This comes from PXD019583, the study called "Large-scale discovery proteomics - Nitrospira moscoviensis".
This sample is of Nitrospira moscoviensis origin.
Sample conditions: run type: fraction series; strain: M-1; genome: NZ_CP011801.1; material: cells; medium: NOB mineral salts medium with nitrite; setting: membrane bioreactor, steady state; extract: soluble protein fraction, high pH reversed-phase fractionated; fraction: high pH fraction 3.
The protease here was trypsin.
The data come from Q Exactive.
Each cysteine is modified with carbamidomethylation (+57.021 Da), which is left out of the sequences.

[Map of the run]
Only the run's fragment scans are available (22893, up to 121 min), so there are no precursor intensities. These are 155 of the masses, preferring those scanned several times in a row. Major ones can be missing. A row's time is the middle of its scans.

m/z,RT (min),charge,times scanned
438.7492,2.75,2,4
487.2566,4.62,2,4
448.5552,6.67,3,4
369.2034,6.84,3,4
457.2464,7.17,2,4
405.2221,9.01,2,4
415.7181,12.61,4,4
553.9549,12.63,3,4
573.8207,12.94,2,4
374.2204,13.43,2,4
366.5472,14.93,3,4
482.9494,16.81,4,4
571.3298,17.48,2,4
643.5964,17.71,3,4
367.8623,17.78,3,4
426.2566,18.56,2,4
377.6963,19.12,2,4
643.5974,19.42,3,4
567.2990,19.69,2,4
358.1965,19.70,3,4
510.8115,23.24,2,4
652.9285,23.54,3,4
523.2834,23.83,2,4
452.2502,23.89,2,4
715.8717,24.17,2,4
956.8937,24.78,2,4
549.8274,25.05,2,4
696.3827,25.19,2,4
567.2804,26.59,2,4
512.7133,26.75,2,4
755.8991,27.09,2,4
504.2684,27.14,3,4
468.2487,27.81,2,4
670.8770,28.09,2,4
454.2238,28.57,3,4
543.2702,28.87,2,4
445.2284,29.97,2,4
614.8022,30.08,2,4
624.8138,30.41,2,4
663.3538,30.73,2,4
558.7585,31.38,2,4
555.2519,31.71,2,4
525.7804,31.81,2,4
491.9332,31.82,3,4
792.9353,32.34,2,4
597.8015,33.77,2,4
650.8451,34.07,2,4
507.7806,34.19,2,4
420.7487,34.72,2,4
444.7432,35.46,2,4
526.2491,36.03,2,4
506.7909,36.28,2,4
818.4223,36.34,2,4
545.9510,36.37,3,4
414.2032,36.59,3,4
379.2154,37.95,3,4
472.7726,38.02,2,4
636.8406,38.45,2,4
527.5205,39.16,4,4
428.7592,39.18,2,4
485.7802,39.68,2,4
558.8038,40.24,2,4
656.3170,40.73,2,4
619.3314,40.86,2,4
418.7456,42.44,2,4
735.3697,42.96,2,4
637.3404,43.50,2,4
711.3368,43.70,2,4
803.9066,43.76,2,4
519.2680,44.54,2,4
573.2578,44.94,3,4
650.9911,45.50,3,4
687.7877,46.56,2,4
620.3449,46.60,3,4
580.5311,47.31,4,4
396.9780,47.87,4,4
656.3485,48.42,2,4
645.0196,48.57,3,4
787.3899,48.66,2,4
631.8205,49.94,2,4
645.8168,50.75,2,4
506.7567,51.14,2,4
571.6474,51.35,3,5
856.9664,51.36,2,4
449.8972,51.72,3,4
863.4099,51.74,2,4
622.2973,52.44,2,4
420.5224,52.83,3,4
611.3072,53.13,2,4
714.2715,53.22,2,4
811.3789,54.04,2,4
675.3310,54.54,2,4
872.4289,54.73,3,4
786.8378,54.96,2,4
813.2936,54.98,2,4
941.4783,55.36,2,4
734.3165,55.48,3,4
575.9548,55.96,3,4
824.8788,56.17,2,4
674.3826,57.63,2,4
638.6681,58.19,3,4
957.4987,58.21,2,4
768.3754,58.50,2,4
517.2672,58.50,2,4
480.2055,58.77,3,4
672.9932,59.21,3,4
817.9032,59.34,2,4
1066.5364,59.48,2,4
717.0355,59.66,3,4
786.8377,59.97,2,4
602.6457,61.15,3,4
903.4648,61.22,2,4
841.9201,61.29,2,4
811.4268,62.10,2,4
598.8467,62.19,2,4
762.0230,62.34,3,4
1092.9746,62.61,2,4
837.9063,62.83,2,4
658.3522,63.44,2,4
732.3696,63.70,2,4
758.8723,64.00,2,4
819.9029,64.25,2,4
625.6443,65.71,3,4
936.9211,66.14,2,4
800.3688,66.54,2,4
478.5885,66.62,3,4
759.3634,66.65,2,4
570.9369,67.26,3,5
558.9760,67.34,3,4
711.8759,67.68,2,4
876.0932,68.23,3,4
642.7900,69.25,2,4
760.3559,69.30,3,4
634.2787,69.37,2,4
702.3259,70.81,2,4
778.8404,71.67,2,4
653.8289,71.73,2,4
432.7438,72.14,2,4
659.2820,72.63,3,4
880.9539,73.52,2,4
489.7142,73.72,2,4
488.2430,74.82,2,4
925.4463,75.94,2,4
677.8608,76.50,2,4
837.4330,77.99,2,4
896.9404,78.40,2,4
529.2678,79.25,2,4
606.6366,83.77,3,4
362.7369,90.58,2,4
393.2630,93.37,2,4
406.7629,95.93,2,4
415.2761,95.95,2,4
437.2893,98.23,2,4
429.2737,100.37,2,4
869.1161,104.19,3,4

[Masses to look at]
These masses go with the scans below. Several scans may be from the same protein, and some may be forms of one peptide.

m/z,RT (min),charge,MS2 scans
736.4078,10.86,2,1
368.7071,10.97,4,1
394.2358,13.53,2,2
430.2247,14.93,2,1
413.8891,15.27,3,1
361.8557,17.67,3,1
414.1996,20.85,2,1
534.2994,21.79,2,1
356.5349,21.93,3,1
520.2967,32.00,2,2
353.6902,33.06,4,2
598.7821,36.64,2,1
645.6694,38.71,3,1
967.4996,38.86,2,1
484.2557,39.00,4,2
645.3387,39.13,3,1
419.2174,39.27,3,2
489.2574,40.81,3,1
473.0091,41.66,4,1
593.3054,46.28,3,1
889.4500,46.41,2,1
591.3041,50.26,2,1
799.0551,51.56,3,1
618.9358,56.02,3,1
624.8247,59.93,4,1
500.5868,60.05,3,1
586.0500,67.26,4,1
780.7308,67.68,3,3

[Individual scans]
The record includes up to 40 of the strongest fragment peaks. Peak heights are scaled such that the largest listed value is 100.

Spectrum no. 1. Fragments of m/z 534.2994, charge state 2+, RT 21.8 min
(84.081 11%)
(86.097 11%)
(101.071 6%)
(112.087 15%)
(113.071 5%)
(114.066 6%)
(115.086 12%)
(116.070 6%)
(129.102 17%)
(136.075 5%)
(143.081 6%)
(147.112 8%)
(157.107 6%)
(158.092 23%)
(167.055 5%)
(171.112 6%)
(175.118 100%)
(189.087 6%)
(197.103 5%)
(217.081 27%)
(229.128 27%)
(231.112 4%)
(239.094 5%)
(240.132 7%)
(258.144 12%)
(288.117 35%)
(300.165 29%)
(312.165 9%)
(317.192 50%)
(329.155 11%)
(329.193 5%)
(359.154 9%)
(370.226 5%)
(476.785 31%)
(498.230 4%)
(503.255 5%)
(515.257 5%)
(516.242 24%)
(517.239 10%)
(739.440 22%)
Matches:
1) DGRPTVIPGR | 0.90
Protein: Chaperone protein DnaK (dnaK, A0A0K2GIK4)
Identified fragments: [(86.097, "immonium L/I"), (112.087, "immonium R-NH3"), (157.107, "y1-H2O"), (158.092, "y1-NH3"), (175.118, "y1"), (312.165, "y3-NH3"), (329.155, "b3"), (329.193, "y3"), (370.226, "y7^2"), (476.785, "y9^2"), (739.440, "y7")]

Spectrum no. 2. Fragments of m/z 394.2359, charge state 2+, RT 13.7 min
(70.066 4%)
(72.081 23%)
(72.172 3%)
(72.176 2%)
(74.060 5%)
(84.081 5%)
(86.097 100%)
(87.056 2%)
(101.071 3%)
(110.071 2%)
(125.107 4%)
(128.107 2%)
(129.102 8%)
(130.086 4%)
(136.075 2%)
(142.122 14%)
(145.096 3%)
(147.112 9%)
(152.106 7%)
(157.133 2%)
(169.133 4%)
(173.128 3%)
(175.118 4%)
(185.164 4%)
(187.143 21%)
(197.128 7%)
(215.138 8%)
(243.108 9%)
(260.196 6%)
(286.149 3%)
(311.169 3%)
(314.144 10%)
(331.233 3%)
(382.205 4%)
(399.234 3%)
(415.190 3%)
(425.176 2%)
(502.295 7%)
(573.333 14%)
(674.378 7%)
Matches:
1) LTAGNALK | 0.99
Protein: Molybdopterin-synthase adenylyltransferase (thiF, A0A0K2GCY6)
Identified fragments: [(74.060, "immonium T"), (84.081, "immonium K-NH3"), (86.097, "immonium L/I"), (87.056, "immonium N"), (129.102, "y1-H2O"), (130.086, "y1-NH3"), (147.112, "y1"), (187.143, "a2"), (197.128, "b2-H2O"), (215.138, "b2"), (243.108, "internal AGN"), (260.196, "y2"), (314.144, "internal AGNA"), (331.233, "y3"), (502.295, "y5"), (573.333, "y6"), (674.378, "y7")]

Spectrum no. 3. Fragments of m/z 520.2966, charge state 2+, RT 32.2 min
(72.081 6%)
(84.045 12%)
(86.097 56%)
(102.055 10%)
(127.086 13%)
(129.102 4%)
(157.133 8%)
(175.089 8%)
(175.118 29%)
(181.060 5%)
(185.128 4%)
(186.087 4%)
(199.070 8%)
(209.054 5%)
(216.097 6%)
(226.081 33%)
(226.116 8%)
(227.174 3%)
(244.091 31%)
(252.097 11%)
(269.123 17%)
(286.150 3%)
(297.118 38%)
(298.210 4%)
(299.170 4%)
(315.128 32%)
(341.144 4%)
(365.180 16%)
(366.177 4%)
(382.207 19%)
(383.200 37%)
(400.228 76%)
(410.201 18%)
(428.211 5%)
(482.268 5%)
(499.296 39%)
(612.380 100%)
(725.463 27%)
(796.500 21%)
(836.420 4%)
Matches:
1) ENAILVPQR | 0.99
Protein: RND efflux system, membrane fusion protein (NITMOv2_0024, A0A0K2G6A9)
Identified fragments: [(72.081, "immonium V"), (84.045, "immonium E-H2O"), (86.097, "immonium L/I"), (102.055, "a1"), (157.133, "internal AI-CO"), (175.118, "y1"), (185.128, "internal AI"), (186.087, "internal NA"), (216.097, "a2"), (226.081, "b2-H2O"), (226.116, "internal PQ"), (227.174, "internal IL"), (244.091, "b2"), (286.150, "y2-NH3"), (297.118, "b3-H2O"), (298.210, "internal AIL"), (299.170, "internal NAI"), (315.128, "b3"), (383.200, "y3-NH3"), (400.228, "y3"), (410.201, "b4-H2O"), (428.211, "b4"), (482.268, "y4-NH3"), (499.296, "y4"), (612.380, "y5"), (725.463, "y6"), (796.500, "y7")]

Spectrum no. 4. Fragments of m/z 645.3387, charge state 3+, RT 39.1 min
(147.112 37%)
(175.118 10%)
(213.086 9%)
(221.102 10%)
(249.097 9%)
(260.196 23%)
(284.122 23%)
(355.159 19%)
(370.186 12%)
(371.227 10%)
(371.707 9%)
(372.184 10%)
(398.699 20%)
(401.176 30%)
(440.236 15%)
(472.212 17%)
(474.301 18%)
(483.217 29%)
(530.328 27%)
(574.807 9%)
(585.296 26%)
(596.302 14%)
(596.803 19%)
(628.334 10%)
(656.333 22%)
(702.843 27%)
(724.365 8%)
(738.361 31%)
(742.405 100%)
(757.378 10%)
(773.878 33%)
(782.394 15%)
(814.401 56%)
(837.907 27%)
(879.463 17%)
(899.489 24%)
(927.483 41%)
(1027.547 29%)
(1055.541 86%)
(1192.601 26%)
Matches:
1) REDAIATGLQHPDAAQLK | 0.99
Protein: RND efflux system, membrane fusion protein (NITMOv2_0024, A0A0K2G6A9)
Identified fragments: [(147.112, "y1"), (213.086, "internal PD"), (260.196, "y2"), (284.122, "internal PDA"), (355.159, "internal PDAA"), (370.186, "b7-H2O^2"), (371.227, "y3-NH3"), (371.707, "y7^2"), (398.699, "b8-H2O^2"), (401.176, "b3"), (440.236, "y8^2"), (472.212, "b4"), (483.217, "internal PDAAQ"), (530.328, "y5"), (585.296, "b5"), (596.302, "internal PDAAQL"), (596.803, "b11^2"), (628.334, "a6"), (656.333, "b6"), (702.843, "b13^2"), (738.361, "b14^2"), (742.405, "y7"), (757.378, "b7"), (773.878, "b15^2"), (814.401, "b8"), (837.907, "b16^2"), (879.463, "y8"), (899.489, "a9"), (927.483, "b9"), (1027.547, "a10"), (1055.541, "b10"), (1192.601, "b11")]

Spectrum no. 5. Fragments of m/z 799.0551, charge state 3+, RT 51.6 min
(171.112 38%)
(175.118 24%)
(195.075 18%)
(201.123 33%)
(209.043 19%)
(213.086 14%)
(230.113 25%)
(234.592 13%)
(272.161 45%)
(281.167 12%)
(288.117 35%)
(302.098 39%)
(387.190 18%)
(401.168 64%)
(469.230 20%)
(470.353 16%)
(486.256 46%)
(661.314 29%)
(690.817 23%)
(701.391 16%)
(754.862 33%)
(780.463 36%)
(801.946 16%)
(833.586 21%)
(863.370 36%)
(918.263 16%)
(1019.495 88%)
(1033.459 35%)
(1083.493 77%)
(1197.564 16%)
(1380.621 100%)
Matches:
1) TGETQSIAVKPSYGLSDEEVER | 0.90
Protein: Chaperone protein DnaK (dnaK, A0A0K2GIK4)
Identified fragments: [(175.118, "y1"), (272.161, "internal SIA"), (288.117, "b3"), (661.314, "y5"), (690.817, "y12^2"), (754.862, "y13^2"), (863.370, "y7"), (1380.621, "y12")]

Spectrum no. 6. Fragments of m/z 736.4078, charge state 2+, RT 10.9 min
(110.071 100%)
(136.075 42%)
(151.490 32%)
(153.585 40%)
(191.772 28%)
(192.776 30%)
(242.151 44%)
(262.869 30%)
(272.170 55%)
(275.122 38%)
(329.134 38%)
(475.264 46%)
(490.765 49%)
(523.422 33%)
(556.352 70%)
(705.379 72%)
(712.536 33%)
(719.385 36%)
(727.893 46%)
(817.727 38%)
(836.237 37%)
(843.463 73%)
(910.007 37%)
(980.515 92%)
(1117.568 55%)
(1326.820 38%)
Matches:
1) QIIHHTADVGRPK | 0.90
Protein: Molybdopterin-synthase adenylyltransferase (thiF, A0A0K2GCY6)
Identified fragments: [(110.071, "immonium H"), (242.151, "b2"), (275.122, "internal HH"), (475.264, "b4-NH3"), (490.765, "y9^2"), (556.352, "y5"), (727.893, "precursor-NH3^2"), (843.463, "y8"), (980.515, "y9"), (1117.568, "y10")]

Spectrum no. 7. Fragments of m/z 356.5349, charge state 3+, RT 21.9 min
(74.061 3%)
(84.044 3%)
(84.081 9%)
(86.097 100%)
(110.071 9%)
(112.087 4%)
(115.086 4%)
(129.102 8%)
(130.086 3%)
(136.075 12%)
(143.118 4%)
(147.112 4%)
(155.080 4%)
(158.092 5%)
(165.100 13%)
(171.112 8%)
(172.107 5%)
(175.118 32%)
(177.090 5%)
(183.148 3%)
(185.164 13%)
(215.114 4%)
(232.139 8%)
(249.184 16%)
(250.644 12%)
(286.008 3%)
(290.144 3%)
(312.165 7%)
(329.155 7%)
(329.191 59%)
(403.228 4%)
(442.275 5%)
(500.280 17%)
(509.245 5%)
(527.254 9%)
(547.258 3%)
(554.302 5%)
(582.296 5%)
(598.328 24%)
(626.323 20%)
The same neutral mass as scan 1, in a different charge state and at about the same time. Shared peaks include scan 1's b3, y1 and y3.
Matches:
1) DGRPTVIPGR | 0.99
Protein: Chaperone protein DnaK (dnaK, A0A0K2GIK4)
Identified fragments: [(74.061, "immonium T"), (86.097, "immonium L/I"), (112.087, "immonium R-NH3"), (155.080, "internal PG"), (158.092, "y1-NH3"), (165.100, "y3^2"), (175.118, "y1"), (215.114, "y2-NH3"), (232.139, "y2"), (312.165, "y3-NH3"), (329.155, "b3"), (329.191, "y3"), (442.275, "y4"), (509.245, "b5-H2O"), (527.254, "b5"), (598.328, "a6"), (626.323, "b6")]

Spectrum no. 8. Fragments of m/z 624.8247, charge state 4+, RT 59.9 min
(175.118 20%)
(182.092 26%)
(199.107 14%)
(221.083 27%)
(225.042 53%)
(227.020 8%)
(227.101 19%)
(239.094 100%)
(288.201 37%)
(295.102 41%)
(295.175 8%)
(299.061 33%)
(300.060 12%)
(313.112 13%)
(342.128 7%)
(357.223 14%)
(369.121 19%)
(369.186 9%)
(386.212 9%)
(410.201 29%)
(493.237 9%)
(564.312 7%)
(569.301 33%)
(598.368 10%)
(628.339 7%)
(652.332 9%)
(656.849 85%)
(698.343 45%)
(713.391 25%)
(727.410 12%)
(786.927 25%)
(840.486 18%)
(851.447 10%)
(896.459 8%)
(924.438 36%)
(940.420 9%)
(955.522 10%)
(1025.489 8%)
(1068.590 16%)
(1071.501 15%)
Matches:
1) RTVPDEPEFIGQAEASRPVEIR | 0.99
Protein: RND efflux system, membrane fusion protein (NITMOv2_0024, A0A0K2G6A9)
Identified fragments: [(175.118, "y1"), (199.107, "internal EP-CO"), (227.101, "internal EP"), (288.201, "y2"), (342.128, "internal PDE"), (357.223, "b3"), (564.312, "y10^2"), (569.301, "b5"), (628.339, "y11^2"), (656.849, "y12^2"), (698.343, "b6"), (713.391, "y13^2"), (786.927, "y14^2"), (851.447, "y15^2"), (924.438, "b8"), (1071.501, "b9")]

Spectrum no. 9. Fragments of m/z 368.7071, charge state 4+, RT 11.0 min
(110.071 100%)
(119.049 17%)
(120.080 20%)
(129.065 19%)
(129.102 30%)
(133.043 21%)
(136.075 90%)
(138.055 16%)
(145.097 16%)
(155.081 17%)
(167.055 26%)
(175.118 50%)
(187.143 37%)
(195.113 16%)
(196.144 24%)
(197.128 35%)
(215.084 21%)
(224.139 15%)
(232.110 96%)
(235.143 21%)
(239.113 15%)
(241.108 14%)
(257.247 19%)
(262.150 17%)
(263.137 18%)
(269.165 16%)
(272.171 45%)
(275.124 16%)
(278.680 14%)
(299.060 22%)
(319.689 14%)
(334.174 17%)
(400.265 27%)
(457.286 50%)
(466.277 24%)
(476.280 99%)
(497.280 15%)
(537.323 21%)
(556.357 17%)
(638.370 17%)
Matches:
1) QIIHHTADVGRPK | 0.90
Protein: Molybdopterin-synthase adenylyltransferase (thiF, A0A0K2GCY6)
Identified fragments: [(110.071, "immonium H"), (129.102, "y1-H2O"), (224.139, "b2-H2O"), (278.680, "y5^2"), (400.265, "y3"), (457.286, "y4"), (556.357, "y5")]

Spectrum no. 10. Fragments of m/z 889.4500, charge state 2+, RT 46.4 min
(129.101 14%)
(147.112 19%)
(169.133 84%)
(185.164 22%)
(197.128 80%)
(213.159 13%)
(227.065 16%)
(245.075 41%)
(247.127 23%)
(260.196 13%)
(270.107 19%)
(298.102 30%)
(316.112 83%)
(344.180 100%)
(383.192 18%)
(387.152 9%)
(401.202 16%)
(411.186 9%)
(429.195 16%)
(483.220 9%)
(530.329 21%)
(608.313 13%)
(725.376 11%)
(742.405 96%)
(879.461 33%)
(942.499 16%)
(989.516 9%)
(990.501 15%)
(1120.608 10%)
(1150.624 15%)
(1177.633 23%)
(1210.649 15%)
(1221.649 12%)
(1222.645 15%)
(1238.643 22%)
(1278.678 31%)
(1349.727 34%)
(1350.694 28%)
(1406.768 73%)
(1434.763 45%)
Against scan 4, the neutral mass is about 156.11 Da lighter. Shared peaks include that scan's y1, y2, y5, y7 and y8. Shifted by that mass: scan 4's b5 to 429.195 (b4 here).
Matches:
1) EDAIATGLQHPDAAQLK | 0.99
Protein: RND efflux system, membrane fusion protein (NITMOv2_0024, A0A0K2G6A9)
Identified fragments: [(129.101, "y1-H2O"), (147.112, "y1"), (227.065, "b2-H2O"), (245.075, "b2"), (260.196, "y2"), (298.102, "b3-H2O"), (316.112, "b3"), (401.202, "a4"), (411.186, "b4-H2O"), (429.195, "b4"), (483.220, "internal PDAAQ"), (530.329, "y5"), (725.376, "y7-NH3"), (742.405, "y7"), (879.461, "y8"), (989.516, "y9-H2O"), (990.501, "y9-NH3"), (1120.608, "y10"), (1177.633, "y11"), (1278.678, "y12"), (1349.727, "y13")]
Probable second peptide in the scan: VLNTEAASRPAGAPVPVE (2+), giving b2 213.159, y2 247.127, y3 344.180, b9 942.499, y12 1150.624, y13 1221.649, b13 1238.643, y14 1350.694, b15 1434.763

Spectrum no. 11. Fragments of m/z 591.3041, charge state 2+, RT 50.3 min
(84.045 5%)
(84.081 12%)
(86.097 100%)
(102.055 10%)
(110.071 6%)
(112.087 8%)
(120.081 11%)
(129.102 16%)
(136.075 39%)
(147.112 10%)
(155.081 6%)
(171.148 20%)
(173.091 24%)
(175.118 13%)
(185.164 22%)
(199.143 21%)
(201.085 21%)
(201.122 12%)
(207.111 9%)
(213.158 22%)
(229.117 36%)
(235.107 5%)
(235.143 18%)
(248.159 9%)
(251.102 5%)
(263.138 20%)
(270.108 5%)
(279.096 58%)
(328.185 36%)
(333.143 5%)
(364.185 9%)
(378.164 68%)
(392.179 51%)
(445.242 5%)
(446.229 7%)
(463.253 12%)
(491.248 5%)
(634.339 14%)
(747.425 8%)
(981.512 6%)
Matches:
1) AESFLGESITK | 0.99
Protein: Chaperone protein DnaK (dnaK, A0A0K2GIK4)
Identified fragments: [(84.045, "immonium E-H2O"), (84.081, "immonium K-NH3"), (86.097, "immonium L/I"), (102.055, "immonium E"), (120.081, "immonium F"), (129.102, "y1-H2O"), (147.112, "y1"), (173.091, "a2"), (201.085, "b2"), (248.159, "y2"), (270.108, "b3-H2O"), (634.339, "y6"), (747.425, "y7"), (981.512, "y9")]

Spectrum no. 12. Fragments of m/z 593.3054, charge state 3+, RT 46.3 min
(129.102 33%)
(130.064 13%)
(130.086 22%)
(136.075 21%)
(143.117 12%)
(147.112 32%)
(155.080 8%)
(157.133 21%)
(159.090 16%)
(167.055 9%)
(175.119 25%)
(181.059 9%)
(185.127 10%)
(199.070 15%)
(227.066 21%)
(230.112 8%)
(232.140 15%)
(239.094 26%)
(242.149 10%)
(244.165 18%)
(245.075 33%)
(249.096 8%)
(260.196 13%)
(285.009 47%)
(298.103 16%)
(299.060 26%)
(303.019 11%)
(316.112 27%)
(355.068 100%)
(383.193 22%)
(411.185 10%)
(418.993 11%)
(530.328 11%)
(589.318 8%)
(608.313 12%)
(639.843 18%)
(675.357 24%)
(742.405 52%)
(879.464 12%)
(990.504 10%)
The same neutral mass as scan 10, in a different charge state and at about the same time. Shared peaks include scan 10's b2, b3, y1, y2, y5, y7 and y8.
Matches:
1) EDAIATGLQHPDAAQLK | 0.99
Protein: RND efflux system, membrane fusion protein (NITMOv2_0024, A0A0K2G6A9)
Identified fragments: [(129.102, "y1-H2O"), (130.086, "y1-NH3"), (147.112, "y1"), (227.066, "b2-H2O"), (230.112, "internal ATG"), (245.075, "b2"), (260.196, "y2"), (298.103, "b3-H2O"), (316.112, "b3"), (411.185, "b4-H2O"), (530.328, "y5"), (589.318, "y11^2"), (639.843, "y12^2"), (675.357, "y13^2"), (742.405, "y7"), (879.464, "y8"), (990.504, "y9-NH3")]

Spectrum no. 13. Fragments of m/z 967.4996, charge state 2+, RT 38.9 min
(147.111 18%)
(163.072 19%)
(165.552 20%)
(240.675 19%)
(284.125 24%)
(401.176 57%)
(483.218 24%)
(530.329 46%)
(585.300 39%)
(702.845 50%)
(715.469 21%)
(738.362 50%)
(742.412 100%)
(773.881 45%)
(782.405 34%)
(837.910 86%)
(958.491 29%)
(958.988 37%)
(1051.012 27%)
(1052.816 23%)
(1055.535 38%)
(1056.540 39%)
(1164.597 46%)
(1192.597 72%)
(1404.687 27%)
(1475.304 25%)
The same neutral mass as scan 4, in a different charge state and at about the same time. Recurring here: that scan's b11, b13^2, b14^2, b15^2, b16^2, y1, y5 and y7.
Matches:
1) REDAIATGLQHPDAAQLK | 0.99
Protein: RND efflux system, membrane fusion protein (NITMOv2_0024, A0A0K2G6A9)
Identified fragments: [(147.111, "y1"), (284.125, "internal PDA"), (401.176, "b3"), (483.218, "internal PDAAQ"), (530.329, "y5"), (585.300, "b5"), (702.845, "b13^2"), (738.362, "b14^2"), (742.412, "y7"), (773.881, "b15^2"), (837.910, "b16^2"), (958.491, "precursor-H2O^2"), (958.988, "precursor-NH3^2"), (1055.535, "b10"), (1056.540, "b10 iso1"), (1192.597, "b11"), (1404.687, "b13")]

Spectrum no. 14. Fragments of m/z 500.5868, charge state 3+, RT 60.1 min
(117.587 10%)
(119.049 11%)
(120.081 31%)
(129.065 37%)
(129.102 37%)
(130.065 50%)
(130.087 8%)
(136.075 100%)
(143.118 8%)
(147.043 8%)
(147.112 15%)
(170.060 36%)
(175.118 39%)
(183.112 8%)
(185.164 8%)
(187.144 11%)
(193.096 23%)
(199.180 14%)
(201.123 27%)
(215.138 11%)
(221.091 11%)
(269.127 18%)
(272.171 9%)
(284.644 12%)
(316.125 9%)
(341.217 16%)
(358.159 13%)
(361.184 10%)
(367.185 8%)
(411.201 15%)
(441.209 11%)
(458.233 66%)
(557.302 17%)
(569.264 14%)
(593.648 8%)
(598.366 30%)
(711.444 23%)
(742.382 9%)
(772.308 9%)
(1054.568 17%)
Matches:
1) EWIIESGVQPGER | 0.90
Protein: RND efflux system, membrane fusion protein (NITMOv2_0024, A0A0K2G6A9)
Identified fragments: [(175.118, "y1"), (284.644, "y5-H2O^2"), (316.125, "b2"), (361.184, "y3"), (411.201, "b3-H2O"), (441.209, "y4-NH3"), (458.233, "y4"), (569.264, "y5-NH3"), (742.382, "y7")]

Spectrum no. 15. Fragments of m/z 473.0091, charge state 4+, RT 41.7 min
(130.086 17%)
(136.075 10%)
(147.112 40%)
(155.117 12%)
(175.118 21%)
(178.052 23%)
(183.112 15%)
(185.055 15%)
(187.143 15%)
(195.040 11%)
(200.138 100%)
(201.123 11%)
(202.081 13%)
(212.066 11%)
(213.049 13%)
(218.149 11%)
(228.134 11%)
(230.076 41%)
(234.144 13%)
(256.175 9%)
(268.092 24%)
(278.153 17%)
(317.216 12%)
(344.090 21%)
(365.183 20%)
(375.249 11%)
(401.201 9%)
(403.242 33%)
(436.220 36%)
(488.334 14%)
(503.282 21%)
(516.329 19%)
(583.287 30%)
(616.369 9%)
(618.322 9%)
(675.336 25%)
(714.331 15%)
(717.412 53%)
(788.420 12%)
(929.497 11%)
Matches:
1) RVFIEDAKPGEEAIVSK with an M+1 precursor | 0.65
Protein: Phosphoribosylglycinamide formyltransferase (purN, A0A0K2G999), if the peptide is right
Identified fragments: [(130.086, "y1-NH3"), (147.112, "y1"), (234.144, "y2"), (256.175, "b2"), (375.249, "a3"), (403.242, "b3"), (488.334, "a4"), (516.329, "b4"), (929.497, "y9")]

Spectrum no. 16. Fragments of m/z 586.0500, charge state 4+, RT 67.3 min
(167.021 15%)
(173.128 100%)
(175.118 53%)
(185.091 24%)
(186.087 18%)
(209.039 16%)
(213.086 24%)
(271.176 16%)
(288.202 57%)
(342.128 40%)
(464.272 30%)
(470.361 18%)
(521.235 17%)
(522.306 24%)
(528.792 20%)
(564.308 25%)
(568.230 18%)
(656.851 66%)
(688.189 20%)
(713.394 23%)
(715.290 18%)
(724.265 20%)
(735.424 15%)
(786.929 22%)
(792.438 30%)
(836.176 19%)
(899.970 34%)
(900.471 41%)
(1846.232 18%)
Matches:
1) TVPDEPEFIGQAEASRPVEIR with an M+1 precursor | 0.90
Protein: RND efflux system, membrane fusion protein (NITMOv2_0024, A0A0K2G6A9)
Identified fragments: [(173.128, "a2"), (175.118, "y1"), (185.091, "internal PD-CO"), (186.087, "internal GQ"), (213.086, "internal PD"), (271.176, "y2-NH3"), (288.202, "y2"), (342.128, "internal PDE"), (464.272, "y8^2"), (528.792, "y9^2"), (564.308, "y10^2"), (656.851, "y12^2"), (713.394, "y13^2"), (715.290, "internal PDEPEF"), (786.929, "y14^2"), (899.970, "y16^2"), (900.471, "y16^2 iso1")]

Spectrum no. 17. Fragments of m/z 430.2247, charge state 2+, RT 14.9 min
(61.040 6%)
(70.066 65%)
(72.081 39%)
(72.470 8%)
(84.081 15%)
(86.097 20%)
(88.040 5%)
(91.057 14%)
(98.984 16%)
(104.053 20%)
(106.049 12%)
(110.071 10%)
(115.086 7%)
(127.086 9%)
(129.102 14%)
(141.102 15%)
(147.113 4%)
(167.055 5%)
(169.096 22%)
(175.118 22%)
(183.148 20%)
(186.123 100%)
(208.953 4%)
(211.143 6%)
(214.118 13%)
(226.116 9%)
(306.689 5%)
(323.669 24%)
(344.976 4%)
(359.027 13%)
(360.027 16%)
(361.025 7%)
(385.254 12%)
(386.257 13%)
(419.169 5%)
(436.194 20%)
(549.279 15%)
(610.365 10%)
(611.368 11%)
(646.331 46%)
Matches:
1) NVPICTR | 0.95
Protein: DUF192 domain-containing protein (NITMOv2_3607, A0A0K2GGN8)
Identified fragments: [(70.066, "immonium P"), (72.081, "immonium V"), (86.097, "immonium L/I"), (175.118, "y1"), (183.148, "internal PI-CO"), (186.123, "a2"), (211.143, "internal PI"), (214.118, "b2"), (323.669, "y5^2"), (419.169, "y3-NH3"), (436.194, "y3"), (549.279, "y4"), (646.331, "y5")]

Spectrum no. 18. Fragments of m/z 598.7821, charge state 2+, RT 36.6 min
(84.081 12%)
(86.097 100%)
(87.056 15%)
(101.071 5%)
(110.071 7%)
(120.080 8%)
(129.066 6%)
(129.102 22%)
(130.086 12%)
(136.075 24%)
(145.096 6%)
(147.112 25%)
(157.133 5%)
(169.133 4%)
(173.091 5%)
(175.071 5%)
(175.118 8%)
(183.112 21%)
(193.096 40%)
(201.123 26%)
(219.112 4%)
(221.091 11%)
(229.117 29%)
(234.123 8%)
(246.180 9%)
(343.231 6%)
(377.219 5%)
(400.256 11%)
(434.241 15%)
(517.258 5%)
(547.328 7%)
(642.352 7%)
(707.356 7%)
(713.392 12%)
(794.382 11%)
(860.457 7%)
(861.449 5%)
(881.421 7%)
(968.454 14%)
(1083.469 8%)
Matches:
1) LDSSSCIGMVK | 0.99
Protein: Phosphoribosylglycinamide formyltransferase (purN, A0A0K2G999)
Identified fragments: [(84.081, "immonium K-NH3"), (86.097, "immonium L/I"), (129.102, "y1-H2O"), (130.086, "y1-NH3"), (147.112, "y1"), (175.071, "internal SS"), (201.123, "a2"), (229.117, "b2"), (246.180, "y2"), (377.219, "y3"), (434.241, "y4"), (547.328, "y5"), (707.356, "y6"), (794.382, "y7"), (881.421, "y8"), (968.454, "y9"), (1083.469, "y10")]
Probable second peptide in the scan: GYNFANQGPVK (2+), giving b2 221.091, y3 343.231, y4 400.256, y6 642.352, y7 713.392, y8 860.457

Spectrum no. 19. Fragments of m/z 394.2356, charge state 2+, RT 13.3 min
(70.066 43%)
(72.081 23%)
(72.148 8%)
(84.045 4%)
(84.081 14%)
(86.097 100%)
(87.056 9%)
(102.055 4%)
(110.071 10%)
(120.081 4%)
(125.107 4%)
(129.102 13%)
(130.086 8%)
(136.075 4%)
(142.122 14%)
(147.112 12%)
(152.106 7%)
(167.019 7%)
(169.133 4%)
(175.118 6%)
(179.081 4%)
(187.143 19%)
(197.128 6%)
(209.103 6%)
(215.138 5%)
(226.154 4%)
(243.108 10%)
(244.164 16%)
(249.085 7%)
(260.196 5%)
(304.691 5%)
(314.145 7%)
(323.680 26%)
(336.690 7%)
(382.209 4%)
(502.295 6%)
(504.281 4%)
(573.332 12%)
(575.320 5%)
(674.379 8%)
Same precursor as scan 2 and at about the same time. The peaks in common include that scan's b2, y1, y2, y5, y6 and y7.
Matches:
1) LTAGNALK | 0.99
Protein: Molybdopterin-synthase adenylyltransferase (thiF, A0A0K2GCY6)
Identified fragments: [(84.081, "immonium K-NH3"), (86.097, "immonium L/I"), (87.056, "immonium N"), (129.102, "y1-H2O"), (130.086, "y1-NH3"), (147.112, "y1"), (187.143, "a2"), (197.128, "b2-H2O"), (215.138, "b2"), (243.108, "internal AGN"), (260.196, "y2"), (314.145, "internal AGNA"), (502.295, "y5"), (573.332, "y6"), (674.379, "y7")]

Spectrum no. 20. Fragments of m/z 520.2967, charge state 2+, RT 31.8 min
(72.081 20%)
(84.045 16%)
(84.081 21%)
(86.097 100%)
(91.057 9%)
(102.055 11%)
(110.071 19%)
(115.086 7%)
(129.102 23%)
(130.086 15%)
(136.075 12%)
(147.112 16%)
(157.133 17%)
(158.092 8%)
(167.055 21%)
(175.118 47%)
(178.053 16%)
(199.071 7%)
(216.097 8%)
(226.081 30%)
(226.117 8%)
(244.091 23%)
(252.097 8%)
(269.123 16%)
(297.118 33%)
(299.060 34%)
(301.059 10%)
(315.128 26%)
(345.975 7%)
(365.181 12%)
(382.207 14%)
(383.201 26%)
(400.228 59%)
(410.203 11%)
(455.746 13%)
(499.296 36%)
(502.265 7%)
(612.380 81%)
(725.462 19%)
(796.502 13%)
Same precursor as scan 3 and at about the same time. Recurring here: that scan's b2, b3, y1, y3, y4, y5, y6 and y7.
Matches:
1) ENAILVPQR | 0.99
Protein: RND efflux system, membrane fusion protein (NITMOv2_0024, A0A0K2G6A9)
Identified fragments: [(72.081, "immonium V"), (84.045, "immonium E-H2O"), (86.097, "immonium L/I"), (102.055, "a1"), (158.092, "y1-NH3"), (175.118, "y1"), (216.097, "a2"), (226.081, "b2-H2O"), (226.117, "internal PQ"), (244.091, "b2"), (297.118, "b3-H2O"), (315.128, "b3"), (383.201, "y3-NH3"), (400.228, "y3"), (410.203, "b4-H2O"), (499.296, "y4"), (612.380, "y5"), (725.462, "y6"), (796.502, "y7")]

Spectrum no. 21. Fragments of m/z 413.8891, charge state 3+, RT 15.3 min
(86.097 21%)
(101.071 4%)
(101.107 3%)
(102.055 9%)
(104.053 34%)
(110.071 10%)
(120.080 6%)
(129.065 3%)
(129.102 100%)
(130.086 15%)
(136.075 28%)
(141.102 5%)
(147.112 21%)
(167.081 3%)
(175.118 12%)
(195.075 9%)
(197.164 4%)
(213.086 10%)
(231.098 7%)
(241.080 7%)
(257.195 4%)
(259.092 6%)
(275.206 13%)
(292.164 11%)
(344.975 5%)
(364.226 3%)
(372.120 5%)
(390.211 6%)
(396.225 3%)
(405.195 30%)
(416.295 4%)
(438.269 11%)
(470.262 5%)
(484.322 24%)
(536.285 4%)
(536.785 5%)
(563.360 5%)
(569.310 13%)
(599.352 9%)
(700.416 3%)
Matches:
1) APDQQHFLKR | 0.99
Protein: Radical SAM protein (NITMOv2_0728, A0A0K2G8I2)
Identified fragments: [(86.097, "immonium L/I"), (101.071, "immonium Q"), (101.107, "immonium K"), (110.071, "immonium H"), (120.080, "immonium F"), (141.102, "a2"), (175.118, "y1"), (390.211, "y9^3"), (416.295, "y3"), (470.262, "y7-NH3^2"), (536.285, "y8^2"), (536.785, "y8^2 iso1"), (563.360, "y4"), (700.416, "y5")]

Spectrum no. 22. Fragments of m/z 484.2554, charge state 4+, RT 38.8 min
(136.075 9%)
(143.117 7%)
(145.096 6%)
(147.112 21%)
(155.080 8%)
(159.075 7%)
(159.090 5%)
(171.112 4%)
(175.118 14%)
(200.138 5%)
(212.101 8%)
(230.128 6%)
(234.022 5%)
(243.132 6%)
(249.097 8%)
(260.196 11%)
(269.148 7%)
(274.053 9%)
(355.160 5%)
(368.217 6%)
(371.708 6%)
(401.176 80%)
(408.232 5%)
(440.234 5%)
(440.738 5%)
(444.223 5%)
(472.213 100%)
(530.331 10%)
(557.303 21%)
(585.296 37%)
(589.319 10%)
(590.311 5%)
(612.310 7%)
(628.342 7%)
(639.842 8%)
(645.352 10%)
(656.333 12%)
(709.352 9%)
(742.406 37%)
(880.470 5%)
The same neutral mass as scan 4, at another charge and at about the same time. Shared peaks include scan 4's b5, b6, y1, y2, y5, y7, y7^2 and y8^2.
Matches:
1) REDAIATGLQHPDAAQLK | 0.99
Protein: RND efflux system, membrane fusion protein (NITMOv2_0024, A0A0K2G6A9)
Identified fragments: [(143.117, "internal GL-CO"), (147.112, "y1"), (159.075, "internal TG"), (171.112, "internal GL"), (260.196, "y2"), (355.160, "internal PDAA"), (371.708, "y7^2"), (401.176, "b3"), (440.234, "y8^2"), (440.738, "y8^2 iso1"), (472.213, "b4"), (530.331, "y5"), (557.303, "a5"), (585.296, "b5"), (589.319, "y11^2"), (628.342, "a6"), (639.842, "y12^2"), (645.352, "y6"), (656.333, "b6"), (742.406, "y7")]

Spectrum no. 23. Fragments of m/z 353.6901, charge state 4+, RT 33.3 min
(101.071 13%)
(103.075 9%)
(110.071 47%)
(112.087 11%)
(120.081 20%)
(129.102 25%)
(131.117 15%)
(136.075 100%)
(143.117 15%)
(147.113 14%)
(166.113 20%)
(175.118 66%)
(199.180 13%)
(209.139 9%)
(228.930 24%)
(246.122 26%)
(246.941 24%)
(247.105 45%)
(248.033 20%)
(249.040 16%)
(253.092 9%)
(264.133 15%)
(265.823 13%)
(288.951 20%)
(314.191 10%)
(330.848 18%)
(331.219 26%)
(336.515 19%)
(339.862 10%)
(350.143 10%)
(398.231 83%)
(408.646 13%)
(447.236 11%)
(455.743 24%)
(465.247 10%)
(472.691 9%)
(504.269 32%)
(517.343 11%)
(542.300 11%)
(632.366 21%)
Matches:
1) IQYPDHVLDRR | 0.99
Protein: Radical SAM protein (NITMOv2_0728, A0A0K2G8I2)
Identified fragments: [(101.071, "immonium Q"), (110.071, "immonium H"), (112.087, "immonium R-NH3"), (136.075, "immonium Y"), (166.113, "y2^2"), (175.118, "y1"), (253.092, "internal DH"), (265.823, "y6^3"), (314.191, "y2-NH3"), (331.219, "y2"), (336.515, "y8^3"), (350.143, "internal PDH"), (398.231, "y6^2"), (455.743, "y7^2"), (465.247, "internal DHVL"), (504.269, "y8^2"), (542.300, "y4-NH3")]

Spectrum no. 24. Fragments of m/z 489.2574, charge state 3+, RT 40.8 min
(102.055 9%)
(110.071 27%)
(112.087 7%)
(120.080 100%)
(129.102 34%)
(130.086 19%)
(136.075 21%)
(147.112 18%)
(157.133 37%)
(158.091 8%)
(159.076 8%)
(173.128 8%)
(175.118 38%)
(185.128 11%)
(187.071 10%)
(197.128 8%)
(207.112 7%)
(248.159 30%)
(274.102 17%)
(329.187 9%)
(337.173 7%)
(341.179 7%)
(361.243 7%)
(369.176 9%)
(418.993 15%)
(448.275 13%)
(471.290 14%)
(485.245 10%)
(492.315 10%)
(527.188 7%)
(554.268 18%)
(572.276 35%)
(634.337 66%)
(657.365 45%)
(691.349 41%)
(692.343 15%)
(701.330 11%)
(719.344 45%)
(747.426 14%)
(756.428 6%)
Against scan 11, the neutral mass is about 284.16 Da heavier. Shared peaks include scan 11's y1, y2, y6 and y7. Moved by the same mass: scan 11's b2 to 485.245 (b4 here).
Matches:
1) QRAESFLGESITK | 0.99
Protein: Chaperone protein DnaK (dnaK, A0A0K2GIK4)
Identified fragments: [(102.055, "immonium E"), (112.087, "immonium R-NH3"), (120.080, "immonium F"), (129.102, "y1-H2O"), (130.086, "y1-NH3"), (147.112, "y1"), (159.076, "internal GE-CO"), (187.071, "internal GE"), (248.159, "y2"), (274.102, "internal GES"), (361.243, "y3"), (448.275, "y4"), (485.245, "b4"), (554.268, "b5-H2O"), (572.276, "b5"), (634.337, "y6"), (691.349, "a6"), (701.330, "b6-H2O"), (719.344, "b6"), (747.426, "y7")]

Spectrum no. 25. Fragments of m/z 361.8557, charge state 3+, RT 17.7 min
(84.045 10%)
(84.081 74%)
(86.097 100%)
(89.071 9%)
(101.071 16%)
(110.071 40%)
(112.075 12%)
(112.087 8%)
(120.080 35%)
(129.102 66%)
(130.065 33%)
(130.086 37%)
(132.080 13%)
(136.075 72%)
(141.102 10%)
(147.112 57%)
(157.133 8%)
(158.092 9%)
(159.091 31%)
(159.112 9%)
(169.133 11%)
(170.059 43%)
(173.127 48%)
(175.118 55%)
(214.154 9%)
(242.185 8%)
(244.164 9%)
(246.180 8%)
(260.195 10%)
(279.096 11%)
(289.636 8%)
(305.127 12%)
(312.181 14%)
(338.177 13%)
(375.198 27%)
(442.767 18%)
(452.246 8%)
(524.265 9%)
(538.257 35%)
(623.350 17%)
Matches:
1) APDQQHFLK | 0.90
Protein: Radical SAM protein (NITMOv2_0728, A0A0K2G8I2)
Identified fragments: [(84.045, "immonium Q-NH3"), (84.081, "immonium K-NH3"), (86.097, "immonium L/I"), (101.071, "immonium Q"), (110.071, "immonium H"), (120.080, "immonium F"), (129.102, "y1-H2O"), (130.086, "y1-NH3"), (141.102, "a2"), (147.112, "y1"), (242.185, "y2-H2O"), (260.195, "y2"), (338.177, "y8^3")]

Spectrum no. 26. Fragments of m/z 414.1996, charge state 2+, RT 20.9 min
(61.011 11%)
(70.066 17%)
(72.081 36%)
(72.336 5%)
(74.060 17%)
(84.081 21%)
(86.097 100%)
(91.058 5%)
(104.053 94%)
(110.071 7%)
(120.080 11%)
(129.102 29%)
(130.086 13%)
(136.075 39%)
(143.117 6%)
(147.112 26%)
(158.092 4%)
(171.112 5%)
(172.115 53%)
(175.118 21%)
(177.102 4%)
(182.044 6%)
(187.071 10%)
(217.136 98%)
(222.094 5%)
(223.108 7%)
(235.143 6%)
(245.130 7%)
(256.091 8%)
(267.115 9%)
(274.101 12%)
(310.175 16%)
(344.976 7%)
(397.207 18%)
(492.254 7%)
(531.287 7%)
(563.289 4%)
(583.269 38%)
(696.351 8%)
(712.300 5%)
Matches:
1) MIGESYK | 0.99
Protein: Chaperone protein DnaK (dnaK, A0A0K2GIK4)
Identified fragments: [(84.081, "immonium K-NH3"), (86.097, "immonium L/I"), (104.053, "immonium M"), (129.102, "y1-H2O"), (130.086, "y1-NH3"), (136.075, "immonium Y"), (143.117, "internal IG-CO"), (147.112, "y1"), (171.112, "internal IG"), (187.071, "internal GE"), (217.136, "a2"), (245.130, "b2"), (256.091, "internal GES-H2O"), (274.101, "internal GES"), (310.175, "y2"), (397.207, "y3"), (583.269, "y5"), (696.351, "y6")]

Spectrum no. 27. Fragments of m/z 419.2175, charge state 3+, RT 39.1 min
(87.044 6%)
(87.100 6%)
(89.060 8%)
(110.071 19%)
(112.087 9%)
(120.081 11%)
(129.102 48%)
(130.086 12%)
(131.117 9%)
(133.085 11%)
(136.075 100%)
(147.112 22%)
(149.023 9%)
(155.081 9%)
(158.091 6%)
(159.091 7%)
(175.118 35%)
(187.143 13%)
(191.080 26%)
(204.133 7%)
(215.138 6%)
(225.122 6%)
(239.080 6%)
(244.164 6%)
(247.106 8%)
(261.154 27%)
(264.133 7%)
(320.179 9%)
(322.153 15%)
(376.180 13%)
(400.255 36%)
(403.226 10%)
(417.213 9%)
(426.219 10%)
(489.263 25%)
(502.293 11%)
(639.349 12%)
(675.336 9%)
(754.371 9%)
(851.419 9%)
Compared with scan 23, this peptide measures about 156.10 Da lighter. Shared peaks include scan 23's y1. Moved by the same mass, divided by the ion's charge: that scan's y6^2 to 320.179 (y5^2 here), y8^2 to 426.219 (y7^2 here).
Matches:
1) IQYPDHVLDR | 0.99
Protein: Radical SAM protein (NITMOv2_0728, A0A0K2G8I2)
Identified fragments: [(110.071, "immonium H"), (112.087, "immonium R-NH3"), (136.075, "immonium Y"), (158.091, "y1-NH3"), (175.118, "y1"), (225.122, "b2-NH3"), (320.179, "y5^2"), (403.226, "y3"), (417.213, "y7-H2O^2"), (426.219, "y7^2"), (502.293, "y4"), (639.349, "y5"), (754.371, "y6"), (851.419, "y7")]
Probable second peptide in the scan: YWLDGGK (2+), giving y1 147.112, y2 204.133, y3 261.154, y4 376.180, y5 489.263, y6 675.336

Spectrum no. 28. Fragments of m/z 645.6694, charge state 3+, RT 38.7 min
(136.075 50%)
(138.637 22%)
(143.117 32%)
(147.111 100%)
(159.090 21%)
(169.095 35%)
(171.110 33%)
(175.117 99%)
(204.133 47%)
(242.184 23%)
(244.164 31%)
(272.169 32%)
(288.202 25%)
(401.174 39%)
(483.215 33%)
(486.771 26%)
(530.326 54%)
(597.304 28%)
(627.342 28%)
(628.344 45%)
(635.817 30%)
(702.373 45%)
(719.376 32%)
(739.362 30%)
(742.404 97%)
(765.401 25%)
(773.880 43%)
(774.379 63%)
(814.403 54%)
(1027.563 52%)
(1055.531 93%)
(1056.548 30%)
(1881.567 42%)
Matches:
1) REDAIATGLQHPDAAQLK with an M+1 precursor | 0.75
Protein: RND efflux system, membrane fusion protein (NITMOv2_0024, A0A0K2G6A9), if the peptide is right
Identified fragments: [(147.111, "y1"), (242.184, "y2-H2O"), (401.174, "b3"), (483.215, "internal PDAAQ"), (530.326, "y5"), (627.342, "y6-H2O"), (628.344, "y6-H2O iso1"), (739.362, "b7-H2O"), (742.404, "y7"), (773.880, "b15^2"), (774.379, "b15^2 iso1"), (814.403, "b8"), (1055.531, "b10")]

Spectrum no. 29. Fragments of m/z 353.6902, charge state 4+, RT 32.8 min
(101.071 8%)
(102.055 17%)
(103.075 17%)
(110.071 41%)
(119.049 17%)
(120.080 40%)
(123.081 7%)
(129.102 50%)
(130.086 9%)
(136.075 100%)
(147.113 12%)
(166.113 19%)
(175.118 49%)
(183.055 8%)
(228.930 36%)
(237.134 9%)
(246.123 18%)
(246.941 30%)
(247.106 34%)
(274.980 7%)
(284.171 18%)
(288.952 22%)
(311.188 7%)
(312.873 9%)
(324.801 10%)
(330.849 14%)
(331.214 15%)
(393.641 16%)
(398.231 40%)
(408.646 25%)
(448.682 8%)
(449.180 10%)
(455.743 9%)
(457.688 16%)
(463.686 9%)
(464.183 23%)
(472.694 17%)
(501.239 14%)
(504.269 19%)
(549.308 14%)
Same precursor as scan 23 and at about the same time. Shared peaks include that scan's y1, y2, y2^2, y6^2, y7^2 and y8^2.
Matches:
1) IQYPDHVLDRR | 0.99
Protein: Radical SAM protein (NITMOv2_0728, A0A0K2G8I2)
Identified fragments: [(101.071, "immonium Q"), (110.071, "immonium H"), (136.075, "immonium Y"), (166.113, "y2^2"), (175.118, "y1"), (331.214, "y2"), (398.231, "y6^2"), (455.743, "y7^2"), (504.269, "y8^2")]

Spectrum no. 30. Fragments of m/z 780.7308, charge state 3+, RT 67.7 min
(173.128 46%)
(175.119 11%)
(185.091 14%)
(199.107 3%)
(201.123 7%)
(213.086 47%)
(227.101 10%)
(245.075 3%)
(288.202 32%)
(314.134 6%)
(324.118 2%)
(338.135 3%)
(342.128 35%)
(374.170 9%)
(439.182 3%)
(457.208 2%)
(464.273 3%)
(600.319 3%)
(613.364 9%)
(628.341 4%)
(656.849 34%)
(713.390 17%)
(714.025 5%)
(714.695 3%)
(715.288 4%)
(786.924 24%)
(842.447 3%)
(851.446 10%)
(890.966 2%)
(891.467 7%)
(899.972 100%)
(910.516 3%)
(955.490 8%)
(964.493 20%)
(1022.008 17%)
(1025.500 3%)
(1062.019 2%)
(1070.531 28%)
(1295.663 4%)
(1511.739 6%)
Relative to scan 8, this peptide measures about 156.10 Da lighter. Shared peaks include scan 8's y1, y2, y11^2, y12^2, y13^2, y14^2 and y15^2. Shifted by that mass: scan 8's b3 to 201.123 (b2 here).
Matches:
1) TVPDEPEFIGQAEASRPVEIR | 0.99
Protein: RND efflux system, membrane fusion protein (NITMOv2_0024, A0A0K2G6A9)
Identified fragments: [(173.128, "a2"), (175.119, "y1"), (185.091, "internal PD-CO"), (199.107, "internal EP-CO"), (201.123, "b2"), (213.086, "internal PD"), (227.101, "internal EP"), (245.075, "internal DE"), (288.202, "y2"), (324.118, "internal PDE-H2O"), (342.128, "internal PDE"), (374.170, "internal PEF"), (439.182, "internal PDEP"), (464.273, "y8^2"), (613.364, "y5"), (628.341, "y11^2"), (656.849, "y12^2"), (713.390, "y13^2"), (714.025, "y19^3"), (715.288, "internal PDEPEF"), (786.924, "y14^2"), (842.447, "y15-H2O^2"), (851.446, "y15^2"), (890.966, "y16-H2O^2"), (891.467, "y16-NH3^2"), (899.972, "y16^2"), (955.490, "y17-H2O^2"), (964.493, "y17^2"), (1022.008, "y18^2"), (1062.019, "y19-NH3^2"), (1070.531, "y19^2"), (1295.663, "y12-NH3")]

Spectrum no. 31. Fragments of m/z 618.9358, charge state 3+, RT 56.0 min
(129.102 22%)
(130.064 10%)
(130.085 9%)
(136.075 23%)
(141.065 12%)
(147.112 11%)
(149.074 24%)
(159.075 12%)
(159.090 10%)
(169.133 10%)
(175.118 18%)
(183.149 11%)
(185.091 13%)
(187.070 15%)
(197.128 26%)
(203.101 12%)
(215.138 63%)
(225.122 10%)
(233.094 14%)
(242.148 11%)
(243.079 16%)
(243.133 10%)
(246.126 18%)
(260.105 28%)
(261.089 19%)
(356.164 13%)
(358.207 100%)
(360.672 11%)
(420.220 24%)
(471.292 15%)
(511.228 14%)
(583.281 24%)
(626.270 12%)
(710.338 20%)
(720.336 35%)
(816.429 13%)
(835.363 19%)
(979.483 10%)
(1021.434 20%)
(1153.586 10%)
Matches:
1) ELMETTEWDHYGTSR | 0.99
Protein: Radical SAM protein (NITMOv2_0728, A0A0K2G8I2)
Identified fragments: [(136.075, "immonium Y"), (159.090, "immonium W"), (175.118, "y1"), (215.138, "a2"), (225.122, "b2-H2O"), (243.133, "b2"), (356.164, "b3-H2O"), (360.672, "y6^2"), (420.220, "y4"), (511.228, "y8^2"), (583.281, "y5"), (626.270, "y10^2"), (720.336, "y6"), (835.363, "y7"), (1021.434, "y8")]

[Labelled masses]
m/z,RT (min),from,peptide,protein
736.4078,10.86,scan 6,QIIHHTADVGRPK,thiF
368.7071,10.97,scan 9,QIIHHTADVGRPK,thiF
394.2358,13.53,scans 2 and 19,LTAGNALK,thiF
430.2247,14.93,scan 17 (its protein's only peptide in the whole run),NVPICTR,DUF192 domain-containing protein (A0A0K2GGN8) (rests on one peptide)
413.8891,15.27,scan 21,APDQQHFLKR,Radical SAM protein (A0A0K2G8I2)
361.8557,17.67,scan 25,APDQQHFLK,Radical SAM protein (A0A0K2G8I2)
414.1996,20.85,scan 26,MIGESYK,dnaK
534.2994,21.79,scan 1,DGRPTVIPGR,dnaK
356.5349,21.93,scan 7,DGRPTVIPGR,dnaK
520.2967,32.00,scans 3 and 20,ENAILVPQR,"RND efflux system, membrane fusion protein (A0A0K2G6A9)"
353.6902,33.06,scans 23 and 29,IQYPDHVLDRR,Radical SAM protein (A0A0K2G8I2)
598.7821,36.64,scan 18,LDSSSCIGMVK,purN
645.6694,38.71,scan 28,REDAIATGLQHPDAAQLK with an M+1 precursor (uncertain),"RND efflux system, membrane fusion protein (A0A0K2G6A9), if the peptide is right"
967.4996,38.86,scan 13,REDAIATGLQHPDAAQLK,"RND efflux system, membrane fusion protein (A0A0K2G6A9)"
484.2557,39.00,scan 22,REDAIATGLQHPDAAQLK,"RND efflux system, membrane fusion protein (A0A0K2G6A9)"
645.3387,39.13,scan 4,REDAIATGLQHPDAAQLK,"RND efflux system, membrane fusion protein (A0A0K2G6A9)"
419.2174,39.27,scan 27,IQYPDHVLDR,Radical SAM protein (A0A0K2G8I2)
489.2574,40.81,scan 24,QRAESFLGESITK,dnaK
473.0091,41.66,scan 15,RVFIEDAKPGEEAIVSK with an M+1 precursor (uncertain),"purN, if the peptide is right"
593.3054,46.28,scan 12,EDAIATGLQHPDAAQLK,"RND efflux system, membrane fusion protein (A0A0K2G6A9)"
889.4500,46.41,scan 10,EDAIATGLQHPDAAQLK,"RND efflux system, membrane fusion protein (A0A0K2G6A9)"
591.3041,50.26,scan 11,AESFLGESITK,dnaK
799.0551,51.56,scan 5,TGETQSIAVKPSYGLSDEEVER,dnaK
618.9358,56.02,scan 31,ELMETTEWDHYGTSR,Radical SAM protein (A0A0K2G8I2)
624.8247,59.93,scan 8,RTVPDEPEFIGQAEASRPVEIR,"RND efflux system, membrane fusion protein (A0A0K2G6A9)"
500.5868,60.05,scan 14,EWIIESGVQPGER,"RND efflux system, membrane fusion protein (A0A0K2G6A9)"
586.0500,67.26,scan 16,TVPDEPEFIGQAEASRPVEIR with an M+1 precursor,"RND efflux system, membrane fusion protein (A0A0K2G6A9)"
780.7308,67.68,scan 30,TVPDEPEFIGQAEASRPVEIR,"RND efflux system, membrane fusion protein (A0A0K2G6A9)"

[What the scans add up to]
- Scans 1, 5, 7, 11, 24 and 26: 5 peptides of Chaperone protein DnaK (dnaK, A0A0K2GIK4). These scans cover residues 21-30, 121-133 and 479-507 of its 606 residues.
- Scans 2, 6, 9 and 19: 2 peptides of Molybdopterin-synthase adenylyltransferase (thiF, A0A0K2GCY6). These scans cover residues 73-85 and 109-116 of its 273 residues.
- Scans 3, 4, 8, 10, 12, 13, 14, 16, 20, 22 and 30: 6 peptides of RND efflux system, membrane fusion protein (NITMOv2_0024, A0A0K2G6A9). These scans cover residues 53-74, 231-248, 308-316 and 350-362 of its 415 residues. Scan 28 may belong here too.
- Scans 21, 23, 25, 27, 29 and 31: 5 peptides of Radical SAM protein (NITMOv2_0728, A0A0K2G8I2). These scans cover residues 48-58, 206-215 and 283-297 of its 338 residues.